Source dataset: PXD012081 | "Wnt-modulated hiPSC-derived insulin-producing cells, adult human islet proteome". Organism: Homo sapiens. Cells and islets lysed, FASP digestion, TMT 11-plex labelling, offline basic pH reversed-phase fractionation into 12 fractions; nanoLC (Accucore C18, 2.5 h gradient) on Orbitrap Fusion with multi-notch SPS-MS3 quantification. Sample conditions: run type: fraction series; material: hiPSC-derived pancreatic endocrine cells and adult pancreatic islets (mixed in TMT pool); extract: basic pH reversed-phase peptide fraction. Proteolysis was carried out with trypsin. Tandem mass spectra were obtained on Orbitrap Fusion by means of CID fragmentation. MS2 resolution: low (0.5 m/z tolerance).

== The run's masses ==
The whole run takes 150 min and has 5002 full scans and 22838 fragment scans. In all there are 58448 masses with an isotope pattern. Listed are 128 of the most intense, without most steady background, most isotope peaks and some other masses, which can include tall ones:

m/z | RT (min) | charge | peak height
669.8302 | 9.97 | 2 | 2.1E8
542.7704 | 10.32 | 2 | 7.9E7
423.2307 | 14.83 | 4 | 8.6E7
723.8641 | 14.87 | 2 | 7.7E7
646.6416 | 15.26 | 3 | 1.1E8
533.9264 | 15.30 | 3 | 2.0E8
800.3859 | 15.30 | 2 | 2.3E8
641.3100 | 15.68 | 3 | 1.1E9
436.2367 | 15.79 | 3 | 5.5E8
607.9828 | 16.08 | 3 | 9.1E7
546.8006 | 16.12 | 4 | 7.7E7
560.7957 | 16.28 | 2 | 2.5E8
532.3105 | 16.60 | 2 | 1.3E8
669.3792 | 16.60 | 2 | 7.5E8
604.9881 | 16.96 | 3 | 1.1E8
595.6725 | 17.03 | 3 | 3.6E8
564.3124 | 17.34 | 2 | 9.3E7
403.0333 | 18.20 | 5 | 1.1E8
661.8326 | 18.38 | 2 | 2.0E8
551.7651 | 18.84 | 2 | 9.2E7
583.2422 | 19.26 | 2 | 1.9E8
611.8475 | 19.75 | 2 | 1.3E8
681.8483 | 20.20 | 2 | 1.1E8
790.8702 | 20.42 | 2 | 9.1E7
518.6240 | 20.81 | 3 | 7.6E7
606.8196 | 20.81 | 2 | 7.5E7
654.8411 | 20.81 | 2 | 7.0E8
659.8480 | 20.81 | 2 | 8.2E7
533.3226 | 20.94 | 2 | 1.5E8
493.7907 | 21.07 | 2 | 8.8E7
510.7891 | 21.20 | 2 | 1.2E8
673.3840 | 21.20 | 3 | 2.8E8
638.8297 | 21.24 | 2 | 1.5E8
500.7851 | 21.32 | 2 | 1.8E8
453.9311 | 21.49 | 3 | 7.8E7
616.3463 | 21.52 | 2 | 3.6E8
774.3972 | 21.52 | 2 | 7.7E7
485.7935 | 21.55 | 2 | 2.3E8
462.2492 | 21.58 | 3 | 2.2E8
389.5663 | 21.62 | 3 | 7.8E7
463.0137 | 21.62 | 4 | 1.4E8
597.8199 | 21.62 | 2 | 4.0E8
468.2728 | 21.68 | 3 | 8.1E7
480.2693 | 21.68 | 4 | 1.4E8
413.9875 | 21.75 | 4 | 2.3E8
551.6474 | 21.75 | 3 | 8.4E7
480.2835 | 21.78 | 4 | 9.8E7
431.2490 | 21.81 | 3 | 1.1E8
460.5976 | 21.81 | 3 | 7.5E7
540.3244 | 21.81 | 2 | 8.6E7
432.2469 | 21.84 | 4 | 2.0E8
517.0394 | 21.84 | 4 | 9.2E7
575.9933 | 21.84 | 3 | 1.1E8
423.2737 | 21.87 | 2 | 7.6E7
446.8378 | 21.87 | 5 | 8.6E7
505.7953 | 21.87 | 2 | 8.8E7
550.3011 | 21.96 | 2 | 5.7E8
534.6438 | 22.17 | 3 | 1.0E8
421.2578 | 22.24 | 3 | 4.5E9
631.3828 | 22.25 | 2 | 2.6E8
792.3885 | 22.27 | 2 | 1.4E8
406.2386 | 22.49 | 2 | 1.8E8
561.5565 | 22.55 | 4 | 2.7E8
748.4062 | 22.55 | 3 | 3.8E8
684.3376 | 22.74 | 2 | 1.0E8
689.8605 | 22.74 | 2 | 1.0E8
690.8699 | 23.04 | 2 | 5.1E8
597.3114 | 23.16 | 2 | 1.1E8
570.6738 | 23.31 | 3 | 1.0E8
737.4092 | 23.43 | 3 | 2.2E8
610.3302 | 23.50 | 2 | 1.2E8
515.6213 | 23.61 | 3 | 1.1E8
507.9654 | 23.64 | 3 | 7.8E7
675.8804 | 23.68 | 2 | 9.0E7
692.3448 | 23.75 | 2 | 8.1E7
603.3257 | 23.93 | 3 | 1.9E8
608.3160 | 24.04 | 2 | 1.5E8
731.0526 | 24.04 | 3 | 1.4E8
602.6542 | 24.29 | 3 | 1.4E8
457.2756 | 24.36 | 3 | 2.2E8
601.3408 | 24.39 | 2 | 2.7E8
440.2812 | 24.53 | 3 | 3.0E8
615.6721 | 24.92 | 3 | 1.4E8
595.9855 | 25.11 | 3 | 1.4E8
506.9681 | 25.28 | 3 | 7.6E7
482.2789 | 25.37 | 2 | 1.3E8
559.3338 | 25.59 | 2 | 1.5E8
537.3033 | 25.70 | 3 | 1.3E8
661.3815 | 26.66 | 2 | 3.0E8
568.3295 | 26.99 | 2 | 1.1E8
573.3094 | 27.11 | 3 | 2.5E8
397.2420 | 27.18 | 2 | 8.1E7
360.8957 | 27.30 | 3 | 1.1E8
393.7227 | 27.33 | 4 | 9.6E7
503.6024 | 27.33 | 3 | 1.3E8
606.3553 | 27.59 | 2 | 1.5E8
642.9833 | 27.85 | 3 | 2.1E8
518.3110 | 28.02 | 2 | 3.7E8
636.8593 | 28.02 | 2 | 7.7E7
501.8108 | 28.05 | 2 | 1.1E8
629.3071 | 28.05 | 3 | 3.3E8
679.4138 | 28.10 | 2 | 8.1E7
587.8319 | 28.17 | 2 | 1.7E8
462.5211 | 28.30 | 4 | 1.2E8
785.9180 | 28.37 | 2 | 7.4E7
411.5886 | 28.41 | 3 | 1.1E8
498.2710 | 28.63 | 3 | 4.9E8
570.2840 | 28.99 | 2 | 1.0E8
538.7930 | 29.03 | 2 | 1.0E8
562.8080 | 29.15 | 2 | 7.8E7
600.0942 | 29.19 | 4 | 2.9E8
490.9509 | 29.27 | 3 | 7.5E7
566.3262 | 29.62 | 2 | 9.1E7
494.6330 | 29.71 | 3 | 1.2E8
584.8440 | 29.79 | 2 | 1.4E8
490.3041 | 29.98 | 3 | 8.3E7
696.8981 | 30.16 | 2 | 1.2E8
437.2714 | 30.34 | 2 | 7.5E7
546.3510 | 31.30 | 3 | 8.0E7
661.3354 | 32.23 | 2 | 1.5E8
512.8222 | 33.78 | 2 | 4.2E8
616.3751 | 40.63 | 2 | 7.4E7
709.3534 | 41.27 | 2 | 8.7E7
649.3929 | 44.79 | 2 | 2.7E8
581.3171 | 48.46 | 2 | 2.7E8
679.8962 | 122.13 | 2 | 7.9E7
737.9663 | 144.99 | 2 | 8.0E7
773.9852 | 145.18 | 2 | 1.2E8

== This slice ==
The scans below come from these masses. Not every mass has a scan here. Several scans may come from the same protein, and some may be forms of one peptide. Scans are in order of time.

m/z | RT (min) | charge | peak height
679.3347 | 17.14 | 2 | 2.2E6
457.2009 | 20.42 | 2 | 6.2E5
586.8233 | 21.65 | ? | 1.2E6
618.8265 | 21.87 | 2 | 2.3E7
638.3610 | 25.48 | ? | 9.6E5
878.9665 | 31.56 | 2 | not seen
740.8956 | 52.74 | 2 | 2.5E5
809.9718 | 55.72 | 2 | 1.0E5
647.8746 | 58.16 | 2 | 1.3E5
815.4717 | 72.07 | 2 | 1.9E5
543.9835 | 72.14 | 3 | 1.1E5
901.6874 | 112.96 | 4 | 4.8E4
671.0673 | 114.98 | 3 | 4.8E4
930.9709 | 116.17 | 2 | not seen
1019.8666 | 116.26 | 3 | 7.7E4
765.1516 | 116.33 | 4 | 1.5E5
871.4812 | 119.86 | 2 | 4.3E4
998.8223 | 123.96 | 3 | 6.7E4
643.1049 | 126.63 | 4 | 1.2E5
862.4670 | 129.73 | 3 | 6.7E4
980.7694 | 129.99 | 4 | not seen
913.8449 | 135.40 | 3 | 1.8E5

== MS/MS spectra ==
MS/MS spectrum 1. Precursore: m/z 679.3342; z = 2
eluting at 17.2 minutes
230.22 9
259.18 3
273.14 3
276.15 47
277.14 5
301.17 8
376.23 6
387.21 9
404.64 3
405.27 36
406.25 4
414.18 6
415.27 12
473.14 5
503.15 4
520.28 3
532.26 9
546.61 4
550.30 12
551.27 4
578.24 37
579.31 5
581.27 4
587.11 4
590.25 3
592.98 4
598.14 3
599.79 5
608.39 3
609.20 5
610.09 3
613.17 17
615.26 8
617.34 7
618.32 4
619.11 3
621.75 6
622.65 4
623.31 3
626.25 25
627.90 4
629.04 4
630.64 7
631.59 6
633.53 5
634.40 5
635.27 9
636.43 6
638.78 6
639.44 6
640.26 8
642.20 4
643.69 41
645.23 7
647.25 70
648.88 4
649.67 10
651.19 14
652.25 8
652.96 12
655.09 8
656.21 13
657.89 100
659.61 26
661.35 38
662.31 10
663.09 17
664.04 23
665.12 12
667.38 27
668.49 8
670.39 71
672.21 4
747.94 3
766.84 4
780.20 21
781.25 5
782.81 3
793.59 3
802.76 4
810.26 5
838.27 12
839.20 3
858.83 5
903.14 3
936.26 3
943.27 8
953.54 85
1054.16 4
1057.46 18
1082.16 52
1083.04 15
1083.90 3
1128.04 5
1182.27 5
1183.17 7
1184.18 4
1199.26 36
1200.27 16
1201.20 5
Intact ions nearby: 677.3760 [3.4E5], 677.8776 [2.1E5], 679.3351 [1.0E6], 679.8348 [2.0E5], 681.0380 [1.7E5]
Proposed peptide: [+229.1629]-ANYPYDETR
Probability: 0.99
Source protein: Carboxypeptidase E (CPE, P16870)
Marked peaks:
276.15 → y2
405.27 → y3
780.20 → y6
1057.46 → y8
301.17 → b1
415.27 → b2
578.24 → b3
838.27 → b5
953.54 → b6
259.18 → y2-NH3
503.15 → y4-NH3
273.14 → a1
550.30 → a3
387.21 → a2 or y3-H2O
670.39 → p-H2O 2+
406.25 → y3 iso1
579.31 → b3 iso1
781.25 → y6 iso1
839.20 → b5 iso1

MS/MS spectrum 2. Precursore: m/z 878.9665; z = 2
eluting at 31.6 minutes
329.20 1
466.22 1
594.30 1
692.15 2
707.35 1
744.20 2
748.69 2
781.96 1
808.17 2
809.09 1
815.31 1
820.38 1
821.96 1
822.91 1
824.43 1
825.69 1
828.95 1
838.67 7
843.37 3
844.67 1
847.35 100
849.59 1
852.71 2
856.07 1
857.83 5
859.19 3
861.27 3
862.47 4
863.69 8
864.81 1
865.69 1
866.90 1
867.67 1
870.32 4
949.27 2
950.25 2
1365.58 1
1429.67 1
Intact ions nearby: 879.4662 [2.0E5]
Proposed peptide: [+229.1629]-VHQILEGSNEVM[+15.9949]R
Probability: 0.90
Source protein: Isobutyryl-CoA dehydrogenase, mitochondrial (ACAD8, Q9UKU7)
Marked peaks: nothing assigned

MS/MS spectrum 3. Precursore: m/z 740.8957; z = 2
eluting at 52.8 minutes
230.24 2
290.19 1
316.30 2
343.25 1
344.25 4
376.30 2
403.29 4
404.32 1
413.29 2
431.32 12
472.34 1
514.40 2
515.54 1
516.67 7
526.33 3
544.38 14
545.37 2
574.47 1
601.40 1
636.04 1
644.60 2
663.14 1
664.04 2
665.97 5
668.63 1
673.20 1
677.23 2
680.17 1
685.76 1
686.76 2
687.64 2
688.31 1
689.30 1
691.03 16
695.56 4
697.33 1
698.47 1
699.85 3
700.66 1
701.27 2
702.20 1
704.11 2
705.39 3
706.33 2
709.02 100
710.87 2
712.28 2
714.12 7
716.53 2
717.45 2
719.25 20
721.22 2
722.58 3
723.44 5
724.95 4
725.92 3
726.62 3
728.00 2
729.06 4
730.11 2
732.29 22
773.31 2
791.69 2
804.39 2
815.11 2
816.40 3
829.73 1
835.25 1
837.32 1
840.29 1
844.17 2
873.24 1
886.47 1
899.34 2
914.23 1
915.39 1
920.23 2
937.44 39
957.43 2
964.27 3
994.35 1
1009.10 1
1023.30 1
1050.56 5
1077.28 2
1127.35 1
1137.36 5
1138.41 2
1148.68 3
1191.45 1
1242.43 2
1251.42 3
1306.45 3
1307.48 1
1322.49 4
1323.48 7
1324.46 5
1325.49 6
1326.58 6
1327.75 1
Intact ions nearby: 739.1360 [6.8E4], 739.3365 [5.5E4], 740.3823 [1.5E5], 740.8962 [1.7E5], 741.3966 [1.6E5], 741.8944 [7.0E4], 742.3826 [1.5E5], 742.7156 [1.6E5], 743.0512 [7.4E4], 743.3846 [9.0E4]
Proposed peptide: [+229.1629]-NSIPYC[+57.0215]IATGR
Probability: 0.99
Source protein: WD repeat-containing protein 19 (WDR19, Q8NEZ3)
Marked peaks:
937.44 → y8
1050.56 → y9
344.25 → b1
431.32 → b2
544.38 → b3
804.39 → b5
1148.68 → b8
526.33 → b3-H2O
403.29 → a2
545.37 → b3 iso1

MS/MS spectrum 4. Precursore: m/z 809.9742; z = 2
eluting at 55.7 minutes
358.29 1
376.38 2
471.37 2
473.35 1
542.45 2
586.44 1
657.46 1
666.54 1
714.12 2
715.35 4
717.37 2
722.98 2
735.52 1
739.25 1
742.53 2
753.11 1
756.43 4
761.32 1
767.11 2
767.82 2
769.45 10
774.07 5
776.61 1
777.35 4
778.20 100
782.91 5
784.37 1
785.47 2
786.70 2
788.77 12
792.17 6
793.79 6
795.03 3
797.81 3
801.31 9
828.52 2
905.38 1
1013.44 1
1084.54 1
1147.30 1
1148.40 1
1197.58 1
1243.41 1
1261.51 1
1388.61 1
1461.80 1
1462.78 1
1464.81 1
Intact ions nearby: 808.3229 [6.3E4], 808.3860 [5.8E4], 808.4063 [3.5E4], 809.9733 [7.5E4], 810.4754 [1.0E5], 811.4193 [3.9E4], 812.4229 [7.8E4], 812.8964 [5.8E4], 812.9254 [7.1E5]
Proposed peptide: [+229.1629]-QLANM[+15.9949]VNNLK[+229.1629]
Probability: 0.90
Source protein: E3 ubiquitin-protein ligase TRIM21 (TRIM21, P19474)
Marked peaks:
376.38 → y1
801.31 → p-H2O 2+

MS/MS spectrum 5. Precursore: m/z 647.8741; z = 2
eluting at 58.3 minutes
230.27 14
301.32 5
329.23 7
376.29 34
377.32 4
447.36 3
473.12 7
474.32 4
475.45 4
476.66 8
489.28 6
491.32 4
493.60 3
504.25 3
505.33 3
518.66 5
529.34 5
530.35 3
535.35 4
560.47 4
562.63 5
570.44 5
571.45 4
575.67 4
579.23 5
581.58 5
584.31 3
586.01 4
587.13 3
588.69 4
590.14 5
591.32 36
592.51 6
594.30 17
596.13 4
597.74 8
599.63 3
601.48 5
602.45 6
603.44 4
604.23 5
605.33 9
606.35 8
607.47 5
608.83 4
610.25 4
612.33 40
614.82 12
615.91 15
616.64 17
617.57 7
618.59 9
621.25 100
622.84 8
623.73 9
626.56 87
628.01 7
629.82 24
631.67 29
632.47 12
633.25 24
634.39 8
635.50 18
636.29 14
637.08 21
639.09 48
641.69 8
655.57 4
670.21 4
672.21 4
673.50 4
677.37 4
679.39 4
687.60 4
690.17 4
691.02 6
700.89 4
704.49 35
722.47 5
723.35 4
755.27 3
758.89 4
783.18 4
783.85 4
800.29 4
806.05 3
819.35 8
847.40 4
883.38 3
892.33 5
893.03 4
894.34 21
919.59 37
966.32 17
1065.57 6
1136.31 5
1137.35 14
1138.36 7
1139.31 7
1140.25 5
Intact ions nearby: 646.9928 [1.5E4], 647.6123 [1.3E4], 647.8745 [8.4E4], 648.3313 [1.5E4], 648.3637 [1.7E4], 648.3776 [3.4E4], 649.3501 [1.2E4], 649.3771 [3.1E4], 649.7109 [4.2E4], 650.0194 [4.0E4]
Proposed peptide: [+229.1629]-VFDVNDK[+229.1629]
Probability: 0.98
Source protein: Ephrin-A5 (EFNA5, P52803)
Marked peaks:
376.29 → y1
491.32 → y2
605.33 → y3
704.49 → y4
819.35 → y5
966.32 → y6
329.23 → b1
591.32 → b3
919.59 → b6
301.32 → a1
639.09 → p-H2O 2+
377.32 → y1 iso1
592.51 → b3 iso1

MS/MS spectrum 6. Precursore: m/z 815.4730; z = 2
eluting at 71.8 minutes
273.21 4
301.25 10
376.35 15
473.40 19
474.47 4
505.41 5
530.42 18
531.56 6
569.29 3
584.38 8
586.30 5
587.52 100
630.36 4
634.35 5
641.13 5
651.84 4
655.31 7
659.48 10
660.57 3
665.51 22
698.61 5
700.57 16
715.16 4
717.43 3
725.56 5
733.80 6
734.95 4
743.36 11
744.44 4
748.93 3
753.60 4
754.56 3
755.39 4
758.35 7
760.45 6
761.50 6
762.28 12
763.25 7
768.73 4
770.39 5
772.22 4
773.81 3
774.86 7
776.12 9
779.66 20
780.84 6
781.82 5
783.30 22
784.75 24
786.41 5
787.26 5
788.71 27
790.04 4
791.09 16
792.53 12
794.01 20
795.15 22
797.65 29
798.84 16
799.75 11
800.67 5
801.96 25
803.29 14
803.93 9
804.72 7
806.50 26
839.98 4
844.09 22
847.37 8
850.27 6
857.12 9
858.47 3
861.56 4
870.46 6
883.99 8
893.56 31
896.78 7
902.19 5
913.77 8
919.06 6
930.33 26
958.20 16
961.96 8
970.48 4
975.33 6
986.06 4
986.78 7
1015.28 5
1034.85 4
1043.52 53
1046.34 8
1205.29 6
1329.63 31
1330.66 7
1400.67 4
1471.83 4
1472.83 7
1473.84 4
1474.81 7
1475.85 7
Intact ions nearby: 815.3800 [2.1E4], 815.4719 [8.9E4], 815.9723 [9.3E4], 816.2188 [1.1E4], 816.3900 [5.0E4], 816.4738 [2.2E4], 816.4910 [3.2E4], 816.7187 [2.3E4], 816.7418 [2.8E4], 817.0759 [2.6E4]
Proposed peptide: [+229.1629]-APGEAQFIPNK[+229.1629]
Probability: 0.99
Source protein: Transformation/transcription domain-associated protein (TRRAP, Q9Y4A5)
Marked peaks:
376.35 → y1
587.52 → y3
700.57 → y4
847.37 → y5
1329.63 → y10
665.51 → y10 2+
301.25 → b1
584.38 → b4
655.31 → b5
783.30 → b6
930.33 → b7
1043.52 → b8
473.40 → y2-NH3
569.29 → y3-H2O
273.21 → a1
755.39 → a6
806.50 → p-H2O 2+
474.47 → y2-NH3 iso1
1330.66 → y10 iso1

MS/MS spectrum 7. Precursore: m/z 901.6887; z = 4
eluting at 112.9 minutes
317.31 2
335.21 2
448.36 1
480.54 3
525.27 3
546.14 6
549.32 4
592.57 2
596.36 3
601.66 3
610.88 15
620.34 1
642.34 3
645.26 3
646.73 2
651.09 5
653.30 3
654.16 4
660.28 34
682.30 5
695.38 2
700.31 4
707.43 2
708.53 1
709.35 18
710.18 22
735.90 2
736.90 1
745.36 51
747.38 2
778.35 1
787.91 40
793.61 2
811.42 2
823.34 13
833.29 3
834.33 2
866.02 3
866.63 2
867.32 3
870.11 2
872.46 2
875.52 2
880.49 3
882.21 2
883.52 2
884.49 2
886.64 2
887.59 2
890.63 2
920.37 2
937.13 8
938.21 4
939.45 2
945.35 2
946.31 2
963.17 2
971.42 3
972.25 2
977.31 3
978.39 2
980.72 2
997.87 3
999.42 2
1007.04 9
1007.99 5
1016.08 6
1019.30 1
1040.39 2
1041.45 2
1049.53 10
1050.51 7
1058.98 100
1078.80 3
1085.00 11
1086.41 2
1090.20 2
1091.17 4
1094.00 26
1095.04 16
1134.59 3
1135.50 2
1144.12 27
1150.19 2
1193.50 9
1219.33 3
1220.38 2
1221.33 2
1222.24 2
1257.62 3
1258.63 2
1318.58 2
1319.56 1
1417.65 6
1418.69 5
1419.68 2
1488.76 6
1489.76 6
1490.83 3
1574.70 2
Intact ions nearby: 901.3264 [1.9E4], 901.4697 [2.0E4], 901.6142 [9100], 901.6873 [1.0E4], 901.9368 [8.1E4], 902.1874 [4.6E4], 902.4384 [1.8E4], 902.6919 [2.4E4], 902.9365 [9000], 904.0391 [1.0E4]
Proposed peptide: [+229.1629]-SPSGSTSSGLEVVAPEGTSAPGGGPGTLDDSATIC[+57.0215]R
Probability: 0.99
Source protein: Transcription intermediary factor 1-beta (TRIM28, Q13263)
Marked peaks:
335.21 → y2
549.32 → y4
653.30 → y12 2+
710.18 → y14 2+
823.34 → y17 2+
866.63 → y18 2+
1058.98 → y22 2+
1094.00 → y23 2+
1193.50 → y25 2+
1257.62 → y26 2+
645.26 → b5
833.29 → b7
977.31 → b9
660.28 → b12 2+
1417.65 → b13
709.35 → b13 2+
1488.76 → b14
745.36 → b14 2+
1016.08 → b20 2+
1049.53 → y22-H2O 2+
1085.00 → y23-H2O 2+
1007.04 → b20-H2O 2+
937.13 → b18 2+ or y8
834.33 → b7 iso1
978.39 → b9 iso1
1418.69 → b13 iso1
1489.76 → b14 iso1

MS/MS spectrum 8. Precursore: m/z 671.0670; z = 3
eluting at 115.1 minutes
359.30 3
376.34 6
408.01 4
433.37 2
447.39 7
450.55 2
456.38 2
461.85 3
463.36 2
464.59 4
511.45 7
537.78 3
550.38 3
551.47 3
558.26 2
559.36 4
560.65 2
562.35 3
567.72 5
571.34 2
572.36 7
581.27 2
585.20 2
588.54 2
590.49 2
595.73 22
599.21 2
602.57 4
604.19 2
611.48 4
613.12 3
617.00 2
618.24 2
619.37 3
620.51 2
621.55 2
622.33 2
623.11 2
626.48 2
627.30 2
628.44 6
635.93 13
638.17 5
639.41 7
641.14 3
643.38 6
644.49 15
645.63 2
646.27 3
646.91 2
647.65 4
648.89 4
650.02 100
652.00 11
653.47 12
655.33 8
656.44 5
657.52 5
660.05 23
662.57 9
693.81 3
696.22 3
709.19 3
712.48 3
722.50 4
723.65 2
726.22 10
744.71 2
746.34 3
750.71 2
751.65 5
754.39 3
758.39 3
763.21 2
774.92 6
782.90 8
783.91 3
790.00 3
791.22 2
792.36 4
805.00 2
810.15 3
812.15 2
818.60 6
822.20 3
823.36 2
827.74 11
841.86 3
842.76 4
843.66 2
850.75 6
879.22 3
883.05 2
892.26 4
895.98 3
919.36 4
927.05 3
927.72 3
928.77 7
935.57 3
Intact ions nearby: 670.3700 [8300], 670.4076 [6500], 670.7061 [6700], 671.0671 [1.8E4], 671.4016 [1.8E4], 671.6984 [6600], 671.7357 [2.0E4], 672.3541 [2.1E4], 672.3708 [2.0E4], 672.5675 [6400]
Proposed peptide: [+229.1629]-K[+229.1629]VQIFDLM[+15.9949]DAK[+229.1629]
Probability: 0.99
Source protein: Serine/threonine-protein kinase Nek7 (NEK7, Q8TDX7)
Marked peaks:
376.34 → y1
447.39 → y2
562.35 → y3
927.72 → b4
595.73 → b6 2+
652.00 → b7 2+

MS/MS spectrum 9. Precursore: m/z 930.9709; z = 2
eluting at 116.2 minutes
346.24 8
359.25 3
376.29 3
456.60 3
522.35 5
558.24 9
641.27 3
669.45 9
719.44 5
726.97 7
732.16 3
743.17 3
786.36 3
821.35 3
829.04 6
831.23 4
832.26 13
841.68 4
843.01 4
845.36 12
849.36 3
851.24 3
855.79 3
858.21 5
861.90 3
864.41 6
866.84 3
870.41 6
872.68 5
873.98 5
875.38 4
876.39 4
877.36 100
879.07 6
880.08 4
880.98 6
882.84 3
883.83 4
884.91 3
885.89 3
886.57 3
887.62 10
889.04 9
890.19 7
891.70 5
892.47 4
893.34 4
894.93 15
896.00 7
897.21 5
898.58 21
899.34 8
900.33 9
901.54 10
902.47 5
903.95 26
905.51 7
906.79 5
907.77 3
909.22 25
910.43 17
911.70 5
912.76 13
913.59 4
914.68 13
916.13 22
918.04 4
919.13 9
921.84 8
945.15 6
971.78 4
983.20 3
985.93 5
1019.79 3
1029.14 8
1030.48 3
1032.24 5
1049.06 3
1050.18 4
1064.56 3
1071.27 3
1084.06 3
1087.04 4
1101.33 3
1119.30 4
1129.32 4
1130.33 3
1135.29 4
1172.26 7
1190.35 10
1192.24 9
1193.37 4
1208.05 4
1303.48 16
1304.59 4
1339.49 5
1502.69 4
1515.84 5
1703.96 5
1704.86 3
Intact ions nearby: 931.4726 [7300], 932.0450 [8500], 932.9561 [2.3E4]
Proposed peptide: [+229.1629]-EYFYISSAIPDNGR
Probability: 0.99
Source protein: Ephrin-A5 (EFNA5, P52803)
Marked peaks:
558.24 → y5
916.13 → y9
1192.24 → y11
1339.49 → y12
1502.69 → y13
832.26 → b4
1032.24 → b6
1119.30 → b7
1190.35 → b8
1303.48 → b9
1101.33 → b7-H2O
641.27 → a3
1193.37 → y11 iso1
1304.59 → b9 iso1

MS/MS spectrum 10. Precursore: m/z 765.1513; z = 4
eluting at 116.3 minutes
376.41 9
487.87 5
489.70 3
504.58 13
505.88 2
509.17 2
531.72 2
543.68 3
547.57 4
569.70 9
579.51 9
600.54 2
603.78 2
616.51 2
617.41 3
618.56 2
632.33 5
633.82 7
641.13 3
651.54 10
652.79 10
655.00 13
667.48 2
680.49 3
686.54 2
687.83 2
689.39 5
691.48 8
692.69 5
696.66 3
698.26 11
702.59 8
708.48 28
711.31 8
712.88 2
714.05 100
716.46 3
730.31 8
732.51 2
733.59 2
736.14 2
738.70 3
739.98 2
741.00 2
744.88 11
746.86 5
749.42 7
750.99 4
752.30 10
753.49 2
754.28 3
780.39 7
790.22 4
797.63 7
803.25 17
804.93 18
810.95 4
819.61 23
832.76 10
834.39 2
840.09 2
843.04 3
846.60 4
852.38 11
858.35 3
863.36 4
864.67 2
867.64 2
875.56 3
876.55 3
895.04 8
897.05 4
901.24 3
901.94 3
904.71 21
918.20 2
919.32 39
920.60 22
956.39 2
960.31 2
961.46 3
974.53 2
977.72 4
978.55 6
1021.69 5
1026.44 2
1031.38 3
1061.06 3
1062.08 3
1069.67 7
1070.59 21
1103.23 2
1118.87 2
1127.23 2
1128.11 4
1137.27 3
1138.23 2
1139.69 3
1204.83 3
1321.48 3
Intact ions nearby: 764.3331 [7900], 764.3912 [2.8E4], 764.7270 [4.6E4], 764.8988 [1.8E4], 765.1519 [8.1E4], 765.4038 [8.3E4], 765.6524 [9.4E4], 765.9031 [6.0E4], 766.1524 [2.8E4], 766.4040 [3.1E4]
Proposed peptide: [+229.1629]-LTSC[+57.0215]IDPSM[+15.9949]GLNEEQK[+229.1629]EFQK[+229.1629]
Probability: 0.95
Source protein: Isobutyryl-CoA dehydrogenase, mitochondrial (ACAD8, Q9UKU7)
Marked peaks:
376.41 → y1
504.58 → y2
651.54 → y3
569.70 → y5 2+
698.26 → y7 2+
819.61 → y9 2+
904.71 → y11 2+
1021.69 → y13 2+
714.05 → y14 3+
752.30 → y15 3+
691.48 → b4
919.32 → b6
832.76 → b13 2+

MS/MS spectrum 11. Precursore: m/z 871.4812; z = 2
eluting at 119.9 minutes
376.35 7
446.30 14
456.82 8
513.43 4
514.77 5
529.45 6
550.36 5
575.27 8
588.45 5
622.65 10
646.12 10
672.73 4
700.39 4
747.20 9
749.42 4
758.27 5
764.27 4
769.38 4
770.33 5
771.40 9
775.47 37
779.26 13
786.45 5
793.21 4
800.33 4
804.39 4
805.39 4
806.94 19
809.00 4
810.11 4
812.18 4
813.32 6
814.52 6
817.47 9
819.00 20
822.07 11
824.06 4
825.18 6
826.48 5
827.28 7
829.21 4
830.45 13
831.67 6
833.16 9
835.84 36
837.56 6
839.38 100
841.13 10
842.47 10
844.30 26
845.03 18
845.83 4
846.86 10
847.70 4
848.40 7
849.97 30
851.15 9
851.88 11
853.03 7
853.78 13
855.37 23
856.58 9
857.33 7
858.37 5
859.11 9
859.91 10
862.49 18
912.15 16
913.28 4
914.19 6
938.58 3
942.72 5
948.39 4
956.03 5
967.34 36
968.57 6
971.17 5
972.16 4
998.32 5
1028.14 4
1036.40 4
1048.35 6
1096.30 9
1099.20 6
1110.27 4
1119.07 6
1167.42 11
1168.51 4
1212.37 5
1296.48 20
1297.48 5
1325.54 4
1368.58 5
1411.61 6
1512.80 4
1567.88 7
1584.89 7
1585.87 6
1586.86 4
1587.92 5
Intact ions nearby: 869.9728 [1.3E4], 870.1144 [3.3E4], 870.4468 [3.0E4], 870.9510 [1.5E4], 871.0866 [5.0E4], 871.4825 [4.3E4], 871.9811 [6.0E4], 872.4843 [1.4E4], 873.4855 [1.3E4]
Proposed peptide: [+229.1629]-TDEAEPVGALLLER
Probability: 0.99
Source protein: Pleckstrin homology domain-containing family J member 1 (PLEKHJ1, Q9NW61)
Marked peaks:
771.40 → y7
967.34 → y9
1096.30 → y10
1167.42 → y11
1296.48 → y12
1411.61 → y13
446.30 → b2
646.12 → b4
775.47 → b5
971.17 → b7
1212.37 → b10
1325.54 → b11
747.20 → a5
844.30 → a6
575.27 → b3 or y11-H2O 2+
862.49 → p-H2O 2+
972.16 → b7 iso1
1168.51 → y11 iso1

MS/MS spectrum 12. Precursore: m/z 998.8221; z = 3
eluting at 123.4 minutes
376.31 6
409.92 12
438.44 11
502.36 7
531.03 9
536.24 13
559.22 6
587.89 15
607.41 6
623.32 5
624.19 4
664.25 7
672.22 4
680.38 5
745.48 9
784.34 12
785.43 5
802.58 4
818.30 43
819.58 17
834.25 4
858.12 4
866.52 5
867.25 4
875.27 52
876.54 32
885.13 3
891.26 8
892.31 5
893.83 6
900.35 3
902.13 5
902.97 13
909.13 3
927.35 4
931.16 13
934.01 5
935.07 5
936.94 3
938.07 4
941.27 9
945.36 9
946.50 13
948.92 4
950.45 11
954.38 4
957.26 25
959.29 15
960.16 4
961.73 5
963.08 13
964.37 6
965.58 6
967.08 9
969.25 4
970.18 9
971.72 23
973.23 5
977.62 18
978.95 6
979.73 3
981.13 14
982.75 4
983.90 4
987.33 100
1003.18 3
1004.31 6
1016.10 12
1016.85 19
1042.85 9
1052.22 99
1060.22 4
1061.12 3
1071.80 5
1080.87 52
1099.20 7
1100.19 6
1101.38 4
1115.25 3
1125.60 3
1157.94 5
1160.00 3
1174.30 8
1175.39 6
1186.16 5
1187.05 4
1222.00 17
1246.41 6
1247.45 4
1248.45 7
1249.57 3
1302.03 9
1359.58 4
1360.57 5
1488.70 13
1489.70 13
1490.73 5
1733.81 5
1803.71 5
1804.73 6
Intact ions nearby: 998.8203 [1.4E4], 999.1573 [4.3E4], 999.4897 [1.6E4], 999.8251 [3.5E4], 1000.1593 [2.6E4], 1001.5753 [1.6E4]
Proposed peptide: unknown

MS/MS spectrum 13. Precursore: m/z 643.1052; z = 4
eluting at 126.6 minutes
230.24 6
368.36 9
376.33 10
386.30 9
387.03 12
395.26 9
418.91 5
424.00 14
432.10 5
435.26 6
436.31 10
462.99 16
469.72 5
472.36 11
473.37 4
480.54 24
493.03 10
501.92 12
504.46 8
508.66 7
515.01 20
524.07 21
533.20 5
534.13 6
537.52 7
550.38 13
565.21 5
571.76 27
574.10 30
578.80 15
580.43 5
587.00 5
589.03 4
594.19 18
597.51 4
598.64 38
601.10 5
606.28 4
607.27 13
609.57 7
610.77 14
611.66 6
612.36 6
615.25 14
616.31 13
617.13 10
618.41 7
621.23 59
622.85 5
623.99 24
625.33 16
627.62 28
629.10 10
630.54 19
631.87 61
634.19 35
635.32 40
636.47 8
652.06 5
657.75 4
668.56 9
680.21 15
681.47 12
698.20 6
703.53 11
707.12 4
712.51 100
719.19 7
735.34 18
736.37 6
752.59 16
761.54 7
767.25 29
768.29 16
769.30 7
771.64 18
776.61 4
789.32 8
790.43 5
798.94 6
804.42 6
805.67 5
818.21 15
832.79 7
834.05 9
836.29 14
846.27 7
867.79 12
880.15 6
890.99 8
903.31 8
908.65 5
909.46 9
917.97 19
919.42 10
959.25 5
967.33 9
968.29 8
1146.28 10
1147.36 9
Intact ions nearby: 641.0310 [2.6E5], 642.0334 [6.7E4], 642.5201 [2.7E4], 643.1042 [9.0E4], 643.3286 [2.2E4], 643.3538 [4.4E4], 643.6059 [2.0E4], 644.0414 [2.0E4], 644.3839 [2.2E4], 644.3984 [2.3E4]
Proposed peptide: [+229.1629]-ELYPGNYK[+229.1629]PNVTHYFLR
Probability: 0.99
Source protein: NAD-dependent protein deacetylase sirtuin-3, mitochondrial (SIRT3, Q9NTG7)
Marked peaks:
435.26 → y3
598.64 → y4
735.34 → y5
368.36 → y5 2+
836.29 → y6
574.10 → y9 2+
834.05 → y11 2+
890.99 → y12 2+
919.42 → y13 2+
472.36 → b2
635.32 → b3
789.32 → b5
903.31 → b6
818.21 → b10 2+
867.79 → b11 2+
917.97 → b12 2+
703.53 → b8-H2O 2+
607.27 → a3
712.51 → b8 2+ or b14 3+
473.37 → b2 iso1
636.47 → b3 iso1
736.37 → y5 iso1
790.43 → b5 iso1

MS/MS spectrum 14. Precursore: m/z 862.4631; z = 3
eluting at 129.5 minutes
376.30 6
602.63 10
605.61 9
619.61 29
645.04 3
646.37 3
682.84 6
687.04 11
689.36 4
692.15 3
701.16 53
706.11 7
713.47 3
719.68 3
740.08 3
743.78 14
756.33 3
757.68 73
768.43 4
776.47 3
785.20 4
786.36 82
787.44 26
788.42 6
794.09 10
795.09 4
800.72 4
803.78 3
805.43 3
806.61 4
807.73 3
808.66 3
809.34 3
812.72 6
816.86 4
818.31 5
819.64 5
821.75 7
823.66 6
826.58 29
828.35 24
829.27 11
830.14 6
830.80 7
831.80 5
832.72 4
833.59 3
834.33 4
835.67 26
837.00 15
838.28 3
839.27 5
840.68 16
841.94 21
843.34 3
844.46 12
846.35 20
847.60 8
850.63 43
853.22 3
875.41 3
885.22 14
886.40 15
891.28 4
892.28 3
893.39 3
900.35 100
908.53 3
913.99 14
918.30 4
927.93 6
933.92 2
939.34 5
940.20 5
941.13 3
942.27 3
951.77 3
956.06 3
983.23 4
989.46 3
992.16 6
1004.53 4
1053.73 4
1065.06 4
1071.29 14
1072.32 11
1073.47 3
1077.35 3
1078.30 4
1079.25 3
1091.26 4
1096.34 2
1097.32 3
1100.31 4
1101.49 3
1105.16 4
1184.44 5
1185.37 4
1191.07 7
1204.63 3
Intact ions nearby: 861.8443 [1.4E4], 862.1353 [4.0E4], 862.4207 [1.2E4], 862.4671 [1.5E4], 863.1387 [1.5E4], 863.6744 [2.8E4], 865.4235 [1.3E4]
Proposed peptide: [+229.1629]-QIIEDQSGHYIWVPSPEK[+229.1629] with an M+1 precursor
Probability: 0.60
Alternatives: [+229.1629]-QIIEDQ[+0.9840]SGHYIWVPSPEK[+229.1629] (confidence 0.20)
A deamidated peptide is hard to tell from a heavier isotope of the unmodified one.
Source protein: Disks large homolog 3 (DLG3, Q92796), if the peptide is right
Marked peaks for the first candidate:
376.30 → y1
689.36 → y4
786.36 → y5
885.22 → y6
1071.29 → y7
713.47 → b4
828.35 → b5
619.61 → b9 2+
701.16 → b10 2+
757.68 → b11 2+
850.63 → b12 2+
900.35 → b13 2+
787.44 → y5 iso1
829.27 → b5 iso1
1072.32 → y7 iso1

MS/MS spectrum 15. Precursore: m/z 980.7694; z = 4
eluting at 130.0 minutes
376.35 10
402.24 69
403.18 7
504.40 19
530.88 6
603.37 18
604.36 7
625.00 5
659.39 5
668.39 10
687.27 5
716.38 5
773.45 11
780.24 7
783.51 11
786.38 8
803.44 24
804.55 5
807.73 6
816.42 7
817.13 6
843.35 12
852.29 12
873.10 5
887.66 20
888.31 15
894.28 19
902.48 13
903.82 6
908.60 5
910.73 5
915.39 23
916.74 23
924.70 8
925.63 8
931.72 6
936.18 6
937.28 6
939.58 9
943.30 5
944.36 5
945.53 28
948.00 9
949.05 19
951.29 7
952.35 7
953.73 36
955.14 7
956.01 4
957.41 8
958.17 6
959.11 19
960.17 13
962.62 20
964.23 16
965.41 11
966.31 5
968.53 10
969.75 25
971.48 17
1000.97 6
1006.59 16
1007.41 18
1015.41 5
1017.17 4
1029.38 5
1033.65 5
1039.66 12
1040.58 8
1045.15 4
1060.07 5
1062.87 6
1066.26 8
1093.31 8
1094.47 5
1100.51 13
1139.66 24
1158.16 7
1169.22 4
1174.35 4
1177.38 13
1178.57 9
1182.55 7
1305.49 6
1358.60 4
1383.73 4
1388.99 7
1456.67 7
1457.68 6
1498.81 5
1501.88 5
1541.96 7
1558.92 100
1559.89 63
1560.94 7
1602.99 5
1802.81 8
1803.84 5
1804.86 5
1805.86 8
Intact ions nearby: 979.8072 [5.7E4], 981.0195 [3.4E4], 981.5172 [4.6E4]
Proposed peptide: [+229.1629]-K[+229.1629]TQEDTSSPLSAAGQPENM[+15.9949]DSQQLVSLVQK[+229.1629]
Probability: 0.99
Source protein: Transformation/transcription domain-associated protein (TRRAP, Q9Y4A5)
Marked peaks:
376.35 → y1
504.40 → y2
603.37 → y3
716.38 → y4
803.44 → y5
402.24 → y5 2+
902.48 → y6
1045.15 → y16 2+
816.42 → b3
945.53 → b4
530.88 → b5 2+
625.00 → b7 2+
668.39 → b8 2+
773.45 → b10 2+
852.29 → b12 2+
916.74 → b14 2+
1558.92 → b25 2+
786.38 → y5-NH3
971.48 → b15-H2O 2+
1100.51 → y18-NH3 2+ or y18-H2O 2+
604.36 → y3 iso1
804.55 → y5 iso1

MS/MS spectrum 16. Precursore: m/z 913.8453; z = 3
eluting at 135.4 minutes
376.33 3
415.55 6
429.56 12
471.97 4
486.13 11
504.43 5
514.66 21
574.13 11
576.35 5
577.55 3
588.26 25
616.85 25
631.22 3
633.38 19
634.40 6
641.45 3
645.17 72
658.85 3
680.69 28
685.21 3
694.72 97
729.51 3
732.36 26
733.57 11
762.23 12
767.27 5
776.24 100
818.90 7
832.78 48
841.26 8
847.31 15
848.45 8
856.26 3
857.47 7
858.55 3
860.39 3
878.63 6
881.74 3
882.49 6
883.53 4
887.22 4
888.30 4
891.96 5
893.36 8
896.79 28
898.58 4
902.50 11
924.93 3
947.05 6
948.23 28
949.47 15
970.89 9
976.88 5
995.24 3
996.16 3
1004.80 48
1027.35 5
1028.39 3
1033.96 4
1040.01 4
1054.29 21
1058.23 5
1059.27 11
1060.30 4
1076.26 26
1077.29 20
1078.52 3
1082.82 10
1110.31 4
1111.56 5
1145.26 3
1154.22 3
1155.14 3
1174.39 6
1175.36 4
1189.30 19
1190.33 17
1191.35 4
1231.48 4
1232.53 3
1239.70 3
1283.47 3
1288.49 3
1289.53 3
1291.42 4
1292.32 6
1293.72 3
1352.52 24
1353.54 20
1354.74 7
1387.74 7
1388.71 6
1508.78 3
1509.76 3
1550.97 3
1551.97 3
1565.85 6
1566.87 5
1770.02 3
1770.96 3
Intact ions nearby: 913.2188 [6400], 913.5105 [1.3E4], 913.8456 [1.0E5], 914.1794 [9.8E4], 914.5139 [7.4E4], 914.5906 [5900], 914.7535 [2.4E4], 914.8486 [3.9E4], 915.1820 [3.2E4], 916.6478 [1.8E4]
Proposed peptide: [+229.1629]-K[+229.1629]AAQLGFGGVYIQTDVGGSGLSR
Probability: 0.99
Source protein: Isobutyryl-CoA dehydrogenase, mitochondrial (ACAD8, Q9UKU7)
Marked peaks:
576.35 → y6
633.38 → y7
732.36 → y8
847.31 → y9
948.23 → y10
1076.26 → y11
1189.30 → y12
1352.52 → y13
1508.78 → y15
1565.85 → y16
729.51 → b3
857.47 → b4
429.56 → b4 2+
486.13 → b5 2+
514.66 → b6 2+
588.26 → b7 2+
1231.48 → b8
616.85 → b8 2+
645.17 → b9 2+
1387.74 → b10
694.72 → b10 2+
1550.97 → b11
776.24 → b11 2+
832.78 → b12 2+
896.79 → b13 2+
947.05 → b14 2+
1004.80 → b15 2+
1054.29 → b16 2+
1082.82 → b17 2+
1239.70 → b21 2+
1059.27 → y11-NH3
634.40 → y7 iso1
848.45 → y9 iso1
858.55 → b4 iso1
1060.30 → y11-NH3 iso1
1077.29 → y11 iso1
1190.33 → y12 iso1
1232.53 → b8 iso1
1353.54 → y13 iso1
1388.71 → b10 iso1
1509.76 → y15 iso1
1551.97 → b11 iso1
1566.87 → y16 iso1

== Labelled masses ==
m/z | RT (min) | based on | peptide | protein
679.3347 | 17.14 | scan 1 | [+229.1629]-ANYPYDETR | CPE
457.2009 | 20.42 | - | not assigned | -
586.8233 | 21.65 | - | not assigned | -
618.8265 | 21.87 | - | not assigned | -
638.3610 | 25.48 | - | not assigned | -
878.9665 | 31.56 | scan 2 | [+229.1629]-VHQILEGSNEVM[+15.9949]R | ACAD8
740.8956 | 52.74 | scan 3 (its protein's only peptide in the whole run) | [+229.1629]-NSIPYC[+57.0215]IATGR | WDR19 (rests on one peptide)
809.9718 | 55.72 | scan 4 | [+229.1629]-QLANM[+15.9949]VNNLK[+229.1629] | TRIM21
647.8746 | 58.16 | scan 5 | [+229.1629]-VFDVNDK[+229.1629] | EFNA5
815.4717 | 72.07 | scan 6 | [+229.1629]-APGEAQFIPNK[+229.1629] | TRRAP
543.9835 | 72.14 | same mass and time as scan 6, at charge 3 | [+229.1629]-APGEAQFIPNK[+229.1629] | TRRAP
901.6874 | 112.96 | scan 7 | [+229.1629]-SPSGSTSSGLEVVAPEGTSAPGGGPGTLDDSATIC[+57.0215]R | TRIM28
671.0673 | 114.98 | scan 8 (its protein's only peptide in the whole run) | [+229.1629]-K[+229.1629]VQIFDLM[+15.9949]DAK[+229.1629] | NEK7 (rests on one peptide)
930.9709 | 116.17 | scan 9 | [+229.1629]-EYFYISSAIPDNGR | EFNA5
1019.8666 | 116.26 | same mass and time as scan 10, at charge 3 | [+229.1629]-LTSC[+57.0215]IDPSM[+15.9949]GLNEEQK[+229.1629]EFQK[+229.1629] | ACAD8
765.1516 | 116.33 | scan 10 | [+229.1629]-LTSC[+57.0215]IDPSM[+15.9949]GLNEEQK[+229.1629]EFQK[+229.1629] | ACAD8
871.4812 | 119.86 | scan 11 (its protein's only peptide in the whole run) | [+229.1629]-TDEAEPVGALLLER | PLEKHJ1 (rests on one peptide)
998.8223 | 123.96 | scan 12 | not assigned | -
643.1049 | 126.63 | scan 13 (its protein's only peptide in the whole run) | [+229.1629]-ELYPGNYK[+229.1629]PNVTHYFLR | SIRT3 (rests on one peptide)
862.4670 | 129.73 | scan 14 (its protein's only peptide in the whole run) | [+229.1629]-QIIEDQSGHYIWVPSPEK[+229.1629] with an M+1 precursor (uncertain) | DLG3, if the peptide is right (rests on one peptide)
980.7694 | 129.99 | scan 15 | [+229.1629]-K[+229.1629]TQEDTSSPLSAAGQPENM[+15.9949]DSQQLVSLVQK[+229.1629] | TRRAP
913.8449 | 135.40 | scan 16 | [+229.1629]-K[+229.1629]AAQLGFGGVYIQTDVGGSGLSR | ACAD8

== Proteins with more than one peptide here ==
- Scans 2, 10 and 16: 3 peptides of Isobutyryl-CoA dehydrogenase, mitochondrial (ACAD8, Q9UKU7). These scans cover residues 31-50, 80-102 and 393-405 of its 415 residues.
- Scans 5 and 9: 2 peptides of Ephrin-A5 (EFNA5, P52803). These scans cover residues 135-148 and 174-180 of its 228 residues.
- Scans 6 and 15: 2 peptides of Transformation/transcription domain-associated protein (TRRAP, Q9Y4A5). These scans cover residues 569-579 and 3784-3813 of its 3859 residues.